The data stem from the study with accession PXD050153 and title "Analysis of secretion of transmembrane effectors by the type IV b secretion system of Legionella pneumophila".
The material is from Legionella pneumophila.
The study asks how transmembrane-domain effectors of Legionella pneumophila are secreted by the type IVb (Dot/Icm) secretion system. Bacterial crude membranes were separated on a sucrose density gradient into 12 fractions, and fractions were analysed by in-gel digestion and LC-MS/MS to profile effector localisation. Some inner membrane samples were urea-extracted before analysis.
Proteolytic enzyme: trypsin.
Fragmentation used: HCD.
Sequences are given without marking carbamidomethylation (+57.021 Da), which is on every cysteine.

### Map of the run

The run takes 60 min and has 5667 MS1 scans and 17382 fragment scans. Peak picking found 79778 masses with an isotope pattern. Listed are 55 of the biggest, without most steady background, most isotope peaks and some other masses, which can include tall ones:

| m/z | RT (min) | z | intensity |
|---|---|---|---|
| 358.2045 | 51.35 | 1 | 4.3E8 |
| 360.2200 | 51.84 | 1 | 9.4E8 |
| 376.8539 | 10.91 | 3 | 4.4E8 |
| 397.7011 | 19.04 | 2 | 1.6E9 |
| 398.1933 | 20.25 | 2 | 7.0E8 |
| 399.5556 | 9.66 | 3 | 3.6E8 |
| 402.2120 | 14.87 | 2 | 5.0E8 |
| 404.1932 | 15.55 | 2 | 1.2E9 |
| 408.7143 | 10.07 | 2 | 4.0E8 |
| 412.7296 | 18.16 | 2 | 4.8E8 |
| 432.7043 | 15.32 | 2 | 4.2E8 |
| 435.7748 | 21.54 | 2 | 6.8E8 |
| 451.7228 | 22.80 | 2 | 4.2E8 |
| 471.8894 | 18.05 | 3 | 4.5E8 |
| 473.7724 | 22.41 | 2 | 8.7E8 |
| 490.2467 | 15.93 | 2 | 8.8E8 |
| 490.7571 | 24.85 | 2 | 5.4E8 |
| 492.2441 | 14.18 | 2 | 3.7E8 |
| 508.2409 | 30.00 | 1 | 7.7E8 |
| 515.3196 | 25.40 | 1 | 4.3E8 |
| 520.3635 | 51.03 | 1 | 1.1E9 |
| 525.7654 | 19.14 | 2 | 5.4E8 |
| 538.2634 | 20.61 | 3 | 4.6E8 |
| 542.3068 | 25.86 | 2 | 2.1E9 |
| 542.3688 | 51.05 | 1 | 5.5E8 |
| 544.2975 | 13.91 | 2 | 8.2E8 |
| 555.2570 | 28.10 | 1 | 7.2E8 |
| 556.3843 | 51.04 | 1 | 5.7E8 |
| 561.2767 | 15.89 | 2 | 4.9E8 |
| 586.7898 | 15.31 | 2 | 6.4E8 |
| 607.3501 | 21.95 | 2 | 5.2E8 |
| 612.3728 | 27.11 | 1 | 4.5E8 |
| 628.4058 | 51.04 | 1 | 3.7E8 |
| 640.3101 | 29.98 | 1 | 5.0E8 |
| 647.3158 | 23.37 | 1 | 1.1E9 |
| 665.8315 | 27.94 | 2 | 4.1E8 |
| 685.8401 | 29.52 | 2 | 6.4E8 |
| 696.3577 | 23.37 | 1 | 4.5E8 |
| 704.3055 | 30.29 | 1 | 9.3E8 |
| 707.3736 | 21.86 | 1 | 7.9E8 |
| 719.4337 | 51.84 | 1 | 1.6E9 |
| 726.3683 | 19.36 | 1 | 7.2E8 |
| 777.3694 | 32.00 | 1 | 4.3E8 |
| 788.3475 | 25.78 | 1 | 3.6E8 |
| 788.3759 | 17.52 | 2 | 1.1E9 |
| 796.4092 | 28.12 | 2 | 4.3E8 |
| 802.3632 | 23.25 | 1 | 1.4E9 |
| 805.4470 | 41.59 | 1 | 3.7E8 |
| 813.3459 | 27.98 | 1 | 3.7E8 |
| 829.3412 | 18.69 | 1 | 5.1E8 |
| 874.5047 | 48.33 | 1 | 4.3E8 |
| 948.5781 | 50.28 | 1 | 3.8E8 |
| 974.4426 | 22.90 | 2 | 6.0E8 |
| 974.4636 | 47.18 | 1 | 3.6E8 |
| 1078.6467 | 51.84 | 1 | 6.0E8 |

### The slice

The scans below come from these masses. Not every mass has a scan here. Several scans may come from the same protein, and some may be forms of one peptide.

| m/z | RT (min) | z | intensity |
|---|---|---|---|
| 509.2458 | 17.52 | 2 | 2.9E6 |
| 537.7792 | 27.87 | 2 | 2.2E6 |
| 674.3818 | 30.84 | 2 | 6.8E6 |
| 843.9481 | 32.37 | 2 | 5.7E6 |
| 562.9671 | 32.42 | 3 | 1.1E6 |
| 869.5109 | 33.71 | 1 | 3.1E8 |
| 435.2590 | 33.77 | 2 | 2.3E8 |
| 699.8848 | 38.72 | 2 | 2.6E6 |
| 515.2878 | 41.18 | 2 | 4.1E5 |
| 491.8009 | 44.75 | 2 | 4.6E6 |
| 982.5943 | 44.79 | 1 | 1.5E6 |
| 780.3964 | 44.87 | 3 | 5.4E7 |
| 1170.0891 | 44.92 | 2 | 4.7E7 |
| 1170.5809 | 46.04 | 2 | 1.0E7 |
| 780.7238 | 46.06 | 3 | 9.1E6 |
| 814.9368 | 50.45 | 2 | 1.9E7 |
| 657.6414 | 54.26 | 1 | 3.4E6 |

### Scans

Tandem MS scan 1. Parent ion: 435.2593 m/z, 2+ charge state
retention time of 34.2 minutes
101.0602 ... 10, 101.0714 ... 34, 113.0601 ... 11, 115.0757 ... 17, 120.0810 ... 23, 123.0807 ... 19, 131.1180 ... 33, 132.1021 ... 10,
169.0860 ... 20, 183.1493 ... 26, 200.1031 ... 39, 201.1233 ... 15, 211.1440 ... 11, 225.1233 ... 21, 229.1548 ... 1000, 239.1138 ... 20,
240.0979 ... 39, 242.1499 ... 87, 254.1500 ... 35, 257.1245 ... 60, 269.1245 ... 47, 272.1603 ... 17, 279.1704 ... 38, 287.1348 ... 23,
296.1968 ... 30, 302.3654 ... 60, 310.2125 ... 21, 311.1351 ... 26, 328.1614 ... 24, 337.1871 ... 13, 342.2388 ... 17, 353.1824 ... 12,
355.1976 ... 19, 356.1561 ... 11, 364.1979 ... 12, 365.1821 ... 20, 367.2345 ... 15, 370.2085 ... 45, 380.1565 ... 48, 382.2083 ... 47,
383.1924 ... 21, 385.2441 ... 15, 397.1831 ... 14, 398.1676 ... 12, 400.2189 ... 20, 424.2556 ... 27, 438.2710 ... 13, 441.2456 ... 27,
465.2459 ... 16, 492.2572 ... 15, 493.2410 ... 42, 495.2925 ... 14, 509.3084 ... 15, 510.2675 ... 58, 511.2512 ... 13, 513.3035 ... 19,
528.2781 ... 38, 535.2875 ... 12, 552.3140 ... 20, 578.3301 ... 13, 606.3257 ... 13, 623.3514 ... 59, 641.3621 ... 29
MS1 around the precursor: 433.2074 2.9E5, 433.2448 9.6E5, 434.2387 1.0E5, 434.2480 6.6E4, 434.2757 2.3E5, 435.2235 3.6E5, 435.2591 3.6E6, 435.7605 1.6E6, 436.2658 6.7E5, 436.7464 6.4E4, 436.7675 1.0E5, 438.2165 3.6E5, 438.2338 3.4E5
Putative peptide: LQQASLPL - 0.99
Identified fragments: y1 (132.1021) | y2 (229.1548) | y3 (342.2388) | b2 (242.1499) | b3 (370.2085) | b4 (441.2456) | b5 (528.2781) | b6 (641.3621) | y2-H2O (211.1440) | b2-NH3 (225.1233) | b3-NH3 (353.1824) | b5-H2O (510.2675) | b5-NH3 (511.2512) | b6-H2O (623.3514) | int QA (200.1031) | int SL (201.1233) | int ASL-H2O (254.1500) | int QQ (257.1245) | int QAS-H2O (269.1245) | int ASL (272.1603) | int QAS (287.1348) | int QQA (328.1614) | int QASL (400.2189) | Imm-Q (101.0714)

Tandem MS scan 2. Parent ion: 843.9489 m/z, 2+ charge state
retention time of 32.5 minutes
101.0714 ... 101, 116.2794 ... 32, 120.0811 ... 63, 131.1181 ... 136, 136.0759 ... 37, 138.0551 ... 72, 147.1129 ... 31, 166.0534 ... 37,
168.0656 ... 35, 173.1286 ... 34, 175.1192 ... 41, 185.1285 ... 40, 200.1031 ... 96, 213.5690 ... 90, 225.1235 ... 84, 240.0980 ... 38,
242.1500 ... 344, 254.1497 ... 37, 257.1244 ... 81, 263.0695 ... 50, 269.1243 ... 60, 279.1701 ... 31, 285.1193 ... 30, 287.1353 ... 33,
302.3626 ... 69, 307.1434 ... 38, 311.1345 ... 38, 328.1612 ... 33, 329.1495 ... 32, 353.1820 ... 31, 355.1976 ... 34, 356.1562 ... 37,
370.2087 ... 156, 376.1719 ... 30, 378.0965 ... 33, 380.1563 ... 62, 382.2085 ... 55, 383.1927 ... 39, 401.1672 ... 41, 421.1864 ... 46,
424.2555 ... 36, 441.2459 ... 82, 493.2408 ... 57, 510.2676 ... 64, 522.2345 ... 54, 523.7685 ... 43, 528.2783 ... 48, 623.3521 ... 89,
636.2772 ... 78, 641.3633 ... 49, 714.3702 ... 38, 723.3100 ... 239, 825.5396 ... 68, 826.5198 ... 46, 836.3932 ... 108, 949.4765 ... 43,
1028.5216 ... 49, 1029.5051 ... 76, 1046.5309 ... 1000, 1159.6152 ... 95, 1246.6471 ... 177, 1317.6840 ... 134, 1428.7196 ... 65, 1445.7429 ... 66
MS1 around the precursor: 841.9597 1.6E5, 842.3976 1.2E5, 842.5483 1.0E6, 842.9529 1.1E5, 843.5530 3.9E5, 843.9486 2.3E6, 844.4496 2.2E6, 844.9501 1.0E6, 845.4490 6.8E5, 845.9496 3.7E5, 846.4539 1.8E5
Against scan 1, the neutral mass is about 817.38 Da heavier. The peaks in common include that scan's b2, b3, b4, b5 and b6. Shifted by that mass: that scan's y1 to 949.4765 (y8 here), y2 to 1046.5309 (y9 here), y3 to 1159.6152 (y10 here).
Putative peptide: LQQASLPLLSNTNCK - 0.99
Identified fragments: y1 (147.1129) | y2 (307.1434) | y3 (421.1864) | y4 (522.2345) | y5 (636.2772) | y6 (723.3100) | y7 (836.3932) | y8 (949.4765) | y9 (1046.5309) | y9^2 (523.7685) | y10 (1159.6152) | y11 (1246.6471) | y12 (1317.6840) | y13 (1445.7429) | b2 (242.1500) | b3 (370.2087) | b4 (441.2459) | b5 (528.2783) | b6 (641.3633) | y9-H2O (1028.5216) | y9-NH3 (1029.5051) | y13-NH3 (1428.7196) | y13-H2O^2 (714.3702) | b2-NH3 (225.1235) | b3-NH3 (353.1820) | b5-H2O (510.2676) | b6-H2O (623.3521) | int QA (200.1031) | int QQ (257.1244) | int QAS-H2O (269.1243) | int QAS (287.1353) | int QQA (328.1612) | Imm-Q (101.0714)

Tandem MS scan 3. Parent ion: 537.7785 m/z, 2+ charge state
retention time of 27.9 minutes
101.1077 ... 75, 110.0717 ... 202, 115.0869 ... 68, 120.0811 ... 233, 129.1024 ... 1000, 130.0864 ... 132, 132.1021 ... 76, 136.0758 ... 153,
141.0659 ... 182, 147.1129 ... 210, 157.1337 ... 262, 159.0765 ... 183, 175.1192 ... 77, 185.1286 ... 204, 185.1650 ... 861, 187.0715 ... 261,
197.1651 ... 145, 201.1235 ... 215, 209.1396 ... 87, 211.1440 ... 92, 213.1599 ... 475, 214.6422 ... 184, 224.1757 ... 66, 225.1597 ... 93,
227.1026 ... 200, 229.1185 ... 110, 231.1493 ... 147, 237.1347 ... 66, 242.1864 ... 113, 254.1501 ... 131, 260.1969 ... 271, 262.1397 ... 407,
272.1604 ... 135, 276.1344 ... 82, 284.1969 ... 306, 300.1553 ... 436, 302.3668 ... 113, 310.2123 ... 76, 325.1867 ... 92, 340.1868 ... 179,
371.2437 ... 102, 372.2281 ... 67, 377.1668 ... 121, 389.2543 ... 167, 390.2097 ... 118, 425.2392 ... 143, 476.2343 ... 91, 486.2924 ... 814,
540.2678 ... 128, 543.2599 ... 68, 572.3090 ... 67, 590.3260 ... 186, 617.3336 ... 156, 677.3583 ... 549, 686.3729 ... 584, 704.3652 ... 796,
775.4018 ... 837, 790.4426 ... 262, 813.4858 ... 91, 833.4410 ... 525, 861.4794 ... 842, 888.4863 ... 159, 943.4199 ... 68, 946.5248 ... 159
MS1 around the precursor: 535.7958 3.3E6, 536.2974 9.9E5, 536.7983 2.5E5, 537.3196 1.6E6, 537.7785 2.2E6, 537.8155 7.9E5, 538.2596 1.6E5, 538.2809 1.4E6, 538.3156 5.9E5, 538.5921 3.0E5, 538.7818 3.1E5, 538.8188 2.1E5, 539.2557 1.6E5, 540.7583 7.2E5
Putative peptide: ADLASMPELK - 0.99
Identified fragments: y1 (147.1129) | y2 (260.1969) | y4 (486.2924) | y5 (617.3336) | y6 (704.3652) | y7 (775.4018) | y8 (888.4863) | b2 (187.0715) | b3 (300.1553) | y1-H2O (129.1024) | y1-NH3 (130.0864) | a2 (159.0765) | a3 (272.1604) | int PEL (340.1868) | Imm-K (101.1077)
Probably mixed in: KLFPLVDDK (2+), giving b2 (242.1864) | y2 (262.1397) | y3 (377.1668) | b3 (389.2543) | y4 (476.2343) | y6 (686.3729) | b7 (813.4858) | y7 (833.4410) | y8 (946.5248)

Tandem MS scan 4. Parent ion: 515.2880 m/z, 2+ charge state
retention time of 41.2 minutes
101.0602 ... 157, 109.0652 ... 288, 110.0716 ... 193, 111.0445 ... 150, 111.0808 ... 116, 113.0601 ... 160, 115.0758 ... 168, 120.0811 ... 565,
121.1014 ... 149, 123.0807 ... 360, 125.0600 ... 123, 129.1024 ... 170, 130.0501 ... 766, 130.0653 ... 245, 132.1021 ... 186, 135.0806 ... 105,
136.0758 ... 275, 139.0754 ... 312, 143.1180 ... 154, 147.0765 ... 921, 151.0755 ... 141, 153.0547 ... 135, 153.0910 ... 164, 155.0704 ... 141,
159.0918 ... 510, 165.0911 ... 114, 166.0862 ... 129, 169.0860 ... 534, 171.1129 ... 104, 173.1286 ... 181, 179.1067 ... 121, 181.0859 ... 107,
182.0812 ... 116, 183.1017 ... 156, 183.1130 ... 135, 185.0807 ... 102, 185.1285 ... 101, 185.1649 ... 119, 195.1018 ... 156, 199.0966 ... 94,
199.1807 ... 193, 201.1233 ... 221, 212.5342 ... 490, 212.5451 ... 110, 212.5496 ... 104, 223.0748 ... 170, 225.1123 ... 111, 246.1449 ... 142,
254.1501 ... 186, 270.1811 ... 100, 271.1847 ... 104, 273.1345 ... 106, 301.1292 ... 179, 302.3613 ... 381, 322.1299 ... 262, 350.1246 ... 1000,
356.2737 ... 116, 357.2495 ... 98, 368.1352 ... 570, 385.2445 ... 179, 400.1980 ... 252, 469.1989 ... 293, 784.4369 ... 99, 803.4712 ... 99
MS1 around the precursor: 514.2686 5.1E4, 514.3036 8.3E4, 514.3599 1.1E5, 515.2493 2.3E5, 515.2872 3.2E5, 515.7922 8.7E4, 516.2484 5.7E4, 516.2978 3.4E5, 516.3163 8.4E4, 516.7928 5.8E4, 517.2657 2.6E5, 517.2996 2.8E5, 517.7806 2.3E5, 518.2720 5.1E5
Putative peptide: VTALVNWVQ - 0.90
Identified fragments: y1 (147.0765) | y2 (246.1449) | b2 (201.1233) | b4 (385.2445) | b7 (784.4369) | y1-NH3 (130.0501) | b2-H2O (183.1130) | b3-H2O (254.1501) | a2 (173.1286) | a4 (357.2495) | int VNW (400.1980) | Imm-W (159.0918)

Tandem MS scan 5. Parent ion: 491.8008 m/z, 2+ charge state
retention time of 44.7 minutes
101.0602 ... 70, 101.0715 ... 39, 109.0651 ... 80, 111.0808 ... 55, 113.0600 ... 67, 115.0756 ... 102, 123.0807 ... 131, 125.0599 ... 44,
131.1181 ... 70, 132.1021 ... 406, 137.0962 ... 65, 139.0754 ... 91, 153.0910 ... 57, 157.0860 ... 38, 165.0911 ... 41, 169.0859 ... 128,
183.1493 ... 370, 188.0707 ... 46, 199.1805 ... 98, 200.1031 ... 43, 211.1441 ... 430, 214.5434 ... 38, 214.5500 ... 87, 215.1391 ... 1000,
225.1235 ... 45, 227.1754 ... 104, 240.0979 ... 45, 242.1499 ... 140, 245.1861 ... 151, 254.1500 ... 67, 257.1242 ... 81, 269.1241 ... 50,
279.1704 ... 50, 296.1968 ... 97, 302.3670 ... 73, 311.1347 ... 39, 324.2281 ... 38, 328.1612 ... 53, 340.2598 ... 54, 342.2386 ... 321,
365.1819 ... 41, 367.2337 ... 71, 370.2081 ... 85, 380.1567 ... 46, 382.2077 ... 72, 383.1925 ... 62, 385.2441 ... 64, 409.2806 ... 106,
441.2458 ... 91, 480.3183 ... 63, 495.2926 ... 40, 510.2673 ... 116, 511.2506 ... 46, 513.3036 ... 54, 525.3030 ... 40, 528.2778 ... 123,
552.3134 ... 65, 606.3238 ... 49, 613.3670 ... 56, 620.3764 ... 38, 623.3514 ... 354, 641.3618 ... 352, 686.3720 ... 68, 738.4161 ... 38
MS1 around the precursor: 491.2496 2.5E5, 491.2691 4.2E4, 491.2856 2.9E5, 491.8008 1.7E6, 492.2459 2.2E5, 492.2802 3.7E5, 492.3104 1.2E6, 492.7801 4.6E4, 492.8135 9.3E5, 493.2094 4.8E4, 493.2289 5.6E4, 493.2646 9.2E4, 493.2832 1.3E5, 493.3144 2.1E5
Compared with scan 1, the neutral mass is about 113.08 Da heavier. The peaks in common include that scan's b2, b3, b4, b5, b6 and y1. Shifted by that mass: that scan's y2 to 342.2386 (y3 here).
Putative peptide: LQQASLPLL - 0.99
Identified fragments: y1 (132.1021) | y2 (245.1861) | y3 (342.2386) | b2 (242.1499) | b3 (370.2081) | b4 (441.2458) | b5 (528.2778) | b6 (641.3618) | b7 (738.4161) | y2-H2O (227.1754) | y3-H2O (324.2281) | b2-NH3 (225.1235) | b5-H2O (510.2673) | b5-NH3 (511.2506) | b6-H2O (623.3514) | a6 (613.3670) | int QQA (328.1612) | Imm-Q (101.0715)

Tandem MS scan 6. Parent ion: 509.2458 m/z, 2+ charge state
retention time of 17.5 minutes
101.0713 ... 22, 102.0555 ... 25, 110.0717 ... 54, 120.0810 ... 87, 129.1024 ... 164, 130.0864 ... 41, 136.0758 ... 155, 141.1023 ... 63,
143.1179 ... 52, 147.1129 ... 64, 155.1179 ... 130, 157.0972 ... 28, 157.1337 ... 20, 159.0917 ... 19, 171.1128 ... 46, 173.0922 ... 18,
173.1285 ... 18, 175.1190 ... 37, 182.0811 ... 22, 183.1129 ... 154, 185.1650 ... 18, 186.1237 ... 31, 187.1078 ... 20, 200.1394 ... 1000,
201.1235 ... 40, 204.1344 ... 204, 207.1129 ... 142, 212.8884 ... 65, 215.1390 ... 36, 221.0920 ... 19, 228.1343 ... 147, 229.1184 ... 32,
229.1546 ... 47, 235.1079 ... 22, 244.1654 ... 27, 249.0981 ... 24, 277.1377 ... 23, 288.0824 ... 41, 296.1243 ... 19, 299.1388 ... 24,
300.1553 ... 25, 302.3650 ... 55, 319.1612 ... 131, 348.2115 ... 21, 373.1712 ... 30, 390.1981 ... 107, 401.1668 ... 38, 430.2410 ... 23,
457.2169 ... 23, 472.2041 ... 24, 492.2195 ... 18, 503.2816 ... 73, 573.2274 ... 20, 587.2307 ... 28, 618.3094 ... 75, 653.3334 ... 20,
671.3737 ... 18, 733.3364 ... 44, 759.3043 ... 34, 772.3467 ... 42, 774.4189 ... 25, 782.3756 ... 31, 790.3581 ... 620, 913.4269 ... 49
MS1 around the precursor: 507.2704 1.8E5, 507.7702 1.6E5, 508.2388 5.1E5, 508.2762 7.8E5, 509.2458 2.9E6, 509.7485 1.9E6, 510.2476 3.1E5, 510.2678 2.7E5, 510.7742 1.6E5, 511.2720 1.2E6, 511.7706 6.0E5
Putative peptide: NIGDDLADGK - 0.99
Identified fragments: y1 (147.1129) | y2 (204.1344) | y3 (319.1612) | y4 (390.1981) | y5 (503.2816) | y6 (618.3094) | y7 (733.3364) | y8 (790.3581) | b2 (228.1343) | y1-H2O (129.1024) | y1-NH3 (130.0864) | y2-H2O (186.1237) | y2-NH3 (187.1078) | y4-NH3 (373.1712) | y8-H2O (772.3467) | a2 (200.1394) | int IG-CO (143.1179) | int IG (171.1128) | int DL-CO (201.1235) | int DL (229.1184) | int GDD (288.0824) | int DLA (300.1553) | int IGDD (401.1668)

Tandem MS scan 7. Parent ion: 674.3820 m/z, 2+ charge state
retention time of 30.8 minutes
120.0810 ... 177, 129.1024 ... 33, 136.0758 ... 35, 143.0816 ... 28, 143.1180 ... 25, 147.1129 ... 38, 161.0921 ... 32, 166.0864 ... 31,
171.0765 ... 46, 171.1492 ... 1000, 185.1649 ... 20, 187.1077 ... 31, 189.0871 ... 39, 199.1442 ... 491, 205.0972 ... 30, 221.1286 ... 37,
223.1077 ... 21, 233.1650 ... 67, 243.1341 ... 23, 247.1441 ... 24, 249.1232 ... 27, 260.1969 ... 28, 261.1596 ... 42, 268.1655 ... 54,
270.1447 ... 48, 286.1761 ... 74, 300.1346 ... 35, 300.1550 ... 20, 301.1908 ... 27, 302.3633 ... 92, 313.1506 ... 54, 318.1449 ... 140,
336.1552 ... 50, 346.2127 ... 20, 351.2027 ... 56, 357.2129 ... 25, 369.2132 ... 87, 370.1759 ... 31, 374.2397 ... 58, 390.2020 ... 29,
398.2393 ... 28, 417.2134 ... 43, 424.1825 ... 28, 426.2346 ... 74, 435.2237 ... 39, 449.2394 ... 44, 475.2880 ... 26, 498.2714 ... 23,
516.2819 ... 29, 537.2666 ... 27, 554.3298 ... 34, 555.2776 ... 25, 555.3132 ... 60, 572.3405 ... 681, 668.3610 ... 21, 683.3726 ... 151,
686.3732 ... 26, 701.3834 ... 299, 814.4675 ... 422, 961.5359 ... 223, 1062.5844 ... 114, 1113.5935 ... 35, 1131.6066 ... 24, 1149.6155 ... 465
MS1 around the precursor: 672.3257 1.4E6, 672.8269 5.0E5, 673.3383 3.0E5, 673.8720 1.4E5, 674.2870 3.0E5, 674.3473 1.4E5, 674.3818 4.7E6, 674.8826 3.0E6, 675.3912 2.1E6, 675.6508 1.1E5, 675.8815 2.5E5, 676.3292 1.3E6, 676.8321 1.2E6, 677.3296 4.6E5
Putative peptide: VVSTFIEPTNLK - 0.99
Identified fragments: y1 (147.1129) | y2 (260.1969) | y3 (374.2397) | y4 (475.2880) | y5 (572.3405) | y6 (701.3834) | y7 (814.4675) | y8 (961.5359) | y9 (1062.5844) | y10 (1149.6155) | b2 (199.1442) | b3 (286.1761) | y1-H2O (129.1024) | y3-NH3 (357.2129) | y5-H2O (554.3298) | y5-NH3 (555.3132) | y6-H2O (683.3726) | y10-H2O (1131.6066) | b3-H2O (268.1655) | b4-H2O (369.2132) | b5-H2O (516.2819) | a2 (171.1492) | int ST-CO (161.0921) | int ST-H2O (171.0765) | int VS (187.1077) | int ST (189.0871) | int TF-CO (221.1286) | int FI-CO (233.1650) | int IE (243.1341) | int TF (249.1232) | int FI (261.1596) | int PTN (313.1506) | int STF-H2O (318.1449) | int STF (336.1552) | int FIE (390.2020) | int PTNL (426.2346) | int VSTF (435.2237) | int STFI (449.2394) | Imm-F (120.0810)

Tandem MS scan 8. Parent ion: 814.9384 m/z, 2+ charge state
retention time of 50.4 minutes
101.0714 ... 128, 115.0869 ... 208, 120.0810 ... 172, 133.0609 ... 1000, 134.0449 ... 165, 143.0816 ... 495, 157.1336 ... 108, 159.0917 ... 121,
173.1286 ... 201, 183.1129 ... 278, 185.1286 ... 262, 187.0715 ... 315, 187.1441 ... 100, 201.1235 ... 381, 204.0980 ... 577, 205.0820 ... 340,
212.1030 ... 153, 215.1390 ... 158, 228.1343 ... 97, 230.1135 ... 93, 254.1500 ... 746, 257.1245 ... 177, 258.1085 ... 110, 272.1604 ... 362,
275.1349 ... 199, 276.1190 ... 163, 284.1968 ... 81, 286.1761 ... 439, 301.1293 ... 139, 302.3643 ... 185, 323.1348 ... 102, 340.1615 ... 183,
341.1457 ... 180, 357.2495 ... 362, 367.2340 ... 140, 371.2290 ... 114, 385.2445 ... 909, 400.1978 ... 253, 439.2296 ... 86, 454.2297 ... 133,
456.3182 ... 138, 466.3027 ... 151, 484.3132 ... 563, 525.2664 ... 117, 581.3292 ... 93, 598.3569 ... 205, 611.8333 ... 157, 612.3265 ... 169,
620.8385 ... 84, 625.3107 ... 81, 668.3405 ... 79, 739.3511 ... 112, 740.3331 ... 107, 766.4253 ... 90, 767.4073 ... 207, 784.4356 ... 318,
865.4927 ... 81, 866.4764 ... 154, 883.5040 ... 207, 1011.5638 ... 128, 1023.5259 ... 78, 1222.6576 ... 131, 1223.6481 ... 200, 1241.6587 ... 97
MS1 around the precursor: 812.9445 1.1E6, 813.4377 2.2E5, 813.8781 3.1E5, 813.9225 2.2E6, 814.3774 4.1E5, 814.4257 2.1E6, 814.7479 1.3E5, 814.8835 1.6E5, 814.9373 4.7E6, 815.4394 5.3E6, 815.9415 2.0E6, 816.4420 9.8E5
Relative to scan 4, the neutral mass is about 599.30 Da heavier. Shared peaks include that scan's b2, b4 and b7.
Putative peptide: VTALVNWVQQ[Deamidated]TLAAN - 0.70; else VTALVNWVQQTLAAN selected as M+1 - 0.10; else VTALVNWVQQTLAAN[Deamidated] - 0.05; else VTALVNWVQ[Deamidated]QTLAAN - 0.05
Identified fragments (first sequence): y1 (133.0609) | y2 (204.0980) | y3 (275.1349) | b2 (201.1235) | b3 (272.1604) | b4 (385.2445) | b5 (484.3132) | b6 (598.3569) | b7 (784.4356) | b8 (883.5040) | b9 (1011.5638) | b11 (1241.6587) | y2-NH3 (187.0715) | y3-H2O (257.1245) | y3-NH3 (258.1085) | b2-H2O (183.1129) | b3-H2O (254.1500) | b4-H2O (367.2340) | b5-H2O (466.3027) | b6-NH3 (581.3292) | b7-H2O (766.4253) | b7-NH3 (767.4073) | b8-H2O (865.4927) | b8-NH3 (866.4764) | b11-H2O (1223.6481) | a2 (173.1286) | a4 (357.2495) | a5 (456.3182) | int AA-CO (115.0869) | int AA (143.0816) | int AL-CO (157.1336) | int AL (185.1286) | int TL-CO (187.1441) | int TL (215.1390) | int VQ (228.1343) | int ALV (284.1968) | int TAL (286.1761) | int NW (301.1293) | int VNW (400.1978) | Imm-Q (101.0714) | Imm-W (159.0917)

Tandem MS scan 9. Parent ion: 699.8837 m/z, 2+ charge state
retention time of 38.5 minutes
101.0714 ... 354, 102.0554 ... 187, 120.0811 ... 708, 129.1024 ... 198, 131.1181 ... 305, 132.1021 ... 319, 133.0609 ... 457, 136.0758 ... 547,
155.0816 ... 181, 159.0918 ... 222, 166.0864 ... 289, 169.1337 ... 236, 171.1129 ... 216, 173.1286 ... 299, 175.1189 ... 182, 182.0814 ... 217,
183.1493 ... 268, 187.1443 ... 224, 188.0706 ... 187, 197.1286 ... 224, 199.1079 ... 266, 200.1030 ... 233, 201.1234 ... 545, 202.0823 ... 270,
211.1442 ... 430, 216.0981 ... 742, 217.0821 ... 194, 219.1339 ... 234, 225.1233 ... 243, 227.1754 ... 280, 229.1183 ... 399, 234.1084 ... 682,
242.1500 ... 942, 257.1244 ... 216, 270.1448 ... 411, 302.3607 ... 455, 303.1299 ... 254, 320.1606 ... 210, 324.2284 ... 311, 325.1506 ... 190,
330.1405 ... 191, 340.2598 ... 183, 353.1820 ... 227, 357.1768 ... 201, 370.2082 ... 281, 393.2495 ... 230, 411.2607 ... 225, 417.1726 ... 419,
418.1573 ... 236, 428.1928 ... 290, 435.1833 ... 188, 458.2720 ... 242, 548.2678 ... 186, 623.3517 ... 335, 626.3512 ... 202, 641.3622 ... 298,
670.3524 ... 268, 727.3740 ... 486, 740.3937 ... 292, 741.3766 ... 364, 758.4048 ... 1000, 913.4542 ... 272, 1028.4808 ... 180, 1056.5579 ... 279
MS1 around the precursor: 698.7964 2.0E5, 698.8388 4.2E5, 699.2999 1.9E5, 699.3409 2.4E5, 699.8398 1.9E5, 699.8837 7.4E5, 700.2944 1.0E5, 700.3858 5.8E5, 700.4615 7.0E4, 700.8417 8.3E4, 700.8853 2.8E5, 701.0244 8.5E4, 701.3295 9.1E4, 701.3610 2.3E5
Relative to scan 2, this peptide measures about 288.13 Da lighter. Shared peaks include that scan's b2, b3 and b6. Shifted by that mass: that scan's y3 to 133.0609 (y1 here), y4 to 234.1084 (y2 here), y6 to 435.1833 (y4 here), y7 to 548.2678 (y5 here), y9 to 758.4048 (y7 here).
Putative peptide: LQQASLPLLSNTN - 0.99
Identified fragments: y1 (133.0609) | y2 (234.1084) | y4 (435.1833) | y5 (548.2678) | y7 (758.4048) | b2 (242.1500) | b3 (370.2082) | b6 (641.3622) | y2-H2O (216.0981) | y2-NH3 (217.0821) | y3-H2O (330.1405) | y4-H2O (417.1726) | y4-NH3 (418.1573) | y7-H2O (740.3937) | y7-NH3 (741.3766) | b2-NH3 (225.1233) | b3-NH3 (353.1820) | b6-H2O (623.3517) | int SNT (303.1299) | int LPL (324.2284) | int SLPL (411.2607) | int PLLSNT (626.3512) | Imm-Q (101.0714)

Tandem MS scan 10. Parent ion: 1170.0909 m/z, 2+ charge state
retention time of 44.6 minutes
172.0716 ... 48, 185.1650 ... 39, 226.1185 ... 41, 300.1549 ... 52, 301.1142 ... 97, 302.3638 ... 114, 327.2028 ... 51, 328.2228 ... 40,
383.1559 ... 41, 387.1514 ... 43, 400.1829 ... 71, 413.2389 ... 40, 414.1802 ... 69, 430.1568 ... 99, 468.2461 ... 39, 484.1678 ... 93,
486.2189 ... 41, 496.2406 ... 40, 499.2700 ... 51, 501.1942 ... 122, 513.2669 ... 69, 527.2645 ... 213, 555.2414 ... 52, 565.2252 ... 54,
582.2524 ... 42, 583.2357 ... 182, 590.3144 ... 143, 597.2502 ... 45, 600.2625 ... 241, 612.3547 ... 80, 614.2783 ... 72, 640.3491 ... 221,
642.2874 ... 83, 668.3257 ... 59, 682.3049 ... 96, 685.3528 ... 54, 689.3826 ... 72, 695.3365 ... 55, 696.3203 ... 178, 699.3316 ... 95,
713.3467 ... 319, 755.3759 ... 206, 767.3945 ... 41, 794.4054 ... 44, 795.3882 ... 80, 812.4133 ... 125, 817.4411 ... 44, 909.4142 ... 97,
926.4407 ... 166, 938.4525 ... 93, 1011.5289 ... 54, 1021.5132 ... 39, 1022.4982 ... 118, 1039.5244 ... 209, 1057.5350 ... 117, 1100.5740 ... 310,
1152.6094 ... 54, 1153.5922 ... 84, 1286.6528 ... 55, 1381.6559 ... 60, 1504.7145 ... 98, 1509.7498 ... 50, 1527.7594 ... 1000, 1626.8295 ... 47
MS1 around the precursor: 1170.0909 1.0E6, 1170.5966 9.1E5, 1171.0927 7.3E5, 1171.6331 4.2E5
Putative peptide: IVNGEEAVPGSWPWQVSLQDK - 0.90
Identified fragments: y5 (590.3144) | y6 (689.3826) | y7 (817.4411) | y9 (1100.5740) | y10 (1286.6528) | y13 (1527.7594) | y14 (1626.8295) | b3 (327.2028) | b5 (513.2669) | b7 (713.3467) | b8 (812.4133) | y13-H2O (1509.7498) | y13-H2O^2 (755.3759) | b5-NH3 (496.2406) | b7-H2O (695.3365) | b7-NH3 (696.3203) | b8-H2O (794.4054) | b8-NH3 (795.3882) | b14-H2O (1504.7145) | a2 (185.1650) | a7 (685.3528) | int NG (172.0716) | int EAV (300.1549) | int NGE (301.1142) | int GEEA (387.1514) | int VNGE (400.1829) | int NGEE (430.1568)

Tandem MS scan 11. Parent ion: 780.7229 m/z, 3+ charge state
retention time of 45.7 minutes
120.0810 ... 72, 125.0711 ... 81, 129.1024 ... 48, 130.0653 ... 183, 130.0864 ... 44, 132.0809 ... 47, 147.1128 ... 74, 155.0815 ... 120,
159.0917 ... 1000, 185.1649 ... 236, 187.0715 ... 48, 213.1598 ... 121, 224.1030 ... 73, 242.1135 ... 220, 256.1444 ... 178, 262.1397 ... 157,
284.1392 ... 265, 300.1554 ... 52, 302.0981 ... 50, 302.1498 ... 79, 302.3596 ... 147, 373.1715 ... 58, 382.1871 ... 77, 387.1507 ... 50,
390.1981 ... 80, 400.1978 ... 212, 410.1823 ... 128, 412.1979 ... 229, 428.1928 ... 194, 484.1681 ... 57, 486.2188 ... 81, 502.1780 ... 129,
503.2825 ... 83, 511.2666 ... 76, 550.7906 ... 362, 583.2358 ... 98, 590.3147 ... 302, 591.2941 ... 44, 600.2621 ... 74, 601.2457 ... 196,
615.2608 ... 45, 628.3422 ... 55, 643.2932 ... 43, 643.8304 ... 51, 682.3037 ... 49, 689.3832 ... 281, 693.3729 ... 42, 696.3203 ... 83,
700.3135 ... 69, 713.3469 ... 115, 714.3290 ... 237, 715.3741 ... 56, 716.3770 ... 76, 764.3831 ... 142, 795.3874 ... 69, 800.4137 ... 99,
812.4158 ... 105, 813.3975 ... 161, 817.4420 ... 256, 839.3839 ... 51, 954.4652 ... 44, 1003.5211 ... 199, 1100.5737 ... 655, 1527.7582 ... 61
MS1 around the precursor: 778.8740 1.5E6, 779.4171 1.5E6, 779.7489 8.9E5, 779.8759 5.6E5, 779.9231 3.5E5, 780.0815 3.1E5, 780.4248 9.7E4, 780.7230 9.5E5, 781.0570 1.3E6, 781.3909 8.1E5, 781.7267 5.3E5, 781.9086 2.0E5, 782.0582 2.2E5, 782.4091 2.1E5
Compared with scan 10, this peptide measures about 0.98 Da heavier. Recurring here: that scan's y5, y6, y7, y9 and y13. Shifted by that mass: that scan's b7 to 714.3290, b8 to 813.3975.
Putative peptide: IVN[Deamidated]GEEAVPGSWPWQVSLQDK - 0.95
Identified fragments: y1 (147.1128) | y2 (262.1397) | y3 (390.1981) | y4 (503.2825) | y5 (590.3147) | y6 (689.3832) | y7 (817.4420) | y8 (1003.5211) | y9 (1100.5737) | y9^2 (550.7906) | y10^2 (643.8304) | y13 (1527.7582) | y13^2 (764.3831) | b2 (213.1598) | b6 (643.2932) | b7 (714.3290) | b8 (813.3975) | y1-H2O (129.1024) | y1-NH3 (130.0864) | y3-NH3 (373.1715) | y7-NH3 (800.4137) | b7-H2O (696.3203) | b8-H2O (795.3874) | a2 (185.1649) | int PG (155.0815) | int GE (187.0715) | int PGS-H2O (224.1030) | int PGS (242.1135) | int WP-CO (256.1444) | int WP (284.1392) | int EAV (300.1554) | int N[Deamidated]GE (302.0981) | int GEEA (387.1507) | int PWQ (412.1979) | int PGSW (428.1928) | int PWQV (511.2666) | Imm-W (159.0917)

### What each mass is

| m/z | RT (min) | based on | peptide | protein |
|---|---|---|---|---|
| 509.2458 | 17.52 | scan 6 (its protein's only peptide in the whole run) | NIGDDLADGK | Octaprenyl diphosphate synthase (A0AAN5KT32) (rests on one peptide) |
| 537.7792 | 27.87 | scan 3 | ADLASMPELK | lag-1 |
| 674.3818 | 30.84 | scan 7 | VVSTFIEPTNLK | lag-1 |
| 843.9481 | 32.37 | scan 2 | LQQASLPLLSNTNCK | Chymotrypsinogen A (P00766) of Bos taurus, a contaminant |
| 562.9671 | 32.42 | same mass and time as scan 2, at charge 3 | LQQASLPLLSNTNCK | Chymotrypsinogen A (P00766) of Bos taurus, a contaminant |
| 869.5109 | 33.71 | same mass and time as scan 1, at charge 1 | LQQASLPL | Chymotrypsinogen A (P00766) of Bos taurus, a contaminant |
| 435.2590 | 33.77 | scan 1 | LQQASLPL | Chymotrypsinogen A (P00766) of Bos taurus, a contaminant |
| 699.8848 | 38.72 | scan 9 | LQQASLPLLSNTN | Chymotrypsinogen A (P00766) of Bos taurus, a contaminant |
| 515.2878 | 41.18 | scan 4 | VTALVNWVQ | Chymotrypsinogen A (P00766) of Bos taurus, a contaminant |
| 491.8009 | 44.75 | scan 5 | LQQASLPLL | Chymotrypsinogen A (P00766) of Bos taurus, a contaminant |
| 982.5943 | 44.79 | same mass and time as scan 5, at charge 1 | LQQASLPLL | Chymotrypsinogen A (P00766) of Bos taurus, a contaminant |
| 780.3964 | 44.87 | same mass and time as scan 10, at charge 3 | IVNGEEAVPGSWPWQVSLQDK | Chymotrypsinogen A (P00766) of Bos taurus, a contaminant |
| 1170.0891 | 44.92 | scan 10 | IVNGEEAVPGSWPWQVSLQDK | Chymotrypsinogen A (P00766) of Bos taurus, a contaminant |
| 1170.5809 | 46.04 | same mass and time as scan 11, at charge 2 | IVN[Deamidated]GEEAVPGSWPWQVSLQDK | Chymotrypsinogen A (P00766) of Bos taurus, a contaminant |
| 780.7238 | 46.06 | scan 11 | IVN[Deamidated]GEEAVPGSWPWQVSLQDK | Chymotrypsinogen A (P00766) of Bos taurus, a contaminant |
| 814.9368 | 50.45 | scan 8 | VTALVNWVQQ[Deamidated]TLAAN (modification uncertain) | Chymotrypsinogen A (P00766) of Bos taurus, a contaminant |
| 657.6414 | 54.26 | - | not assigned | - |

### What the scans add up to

- Scans 1, 2, 4, 5, 8, 9, 10 and 11: 7 peptides of Chymotrypsinogen A (P00766, Bos taurus), a common contaminant. These scans cover residues 16-36, 155-169 and 231-245 of its 245 residues.
- Scans 3 and 7: 2 peptides of O-acetyltransferase (lag-1, Q8KMM3). These scans cover residues 102-111 and 298-309 of its 357 residues.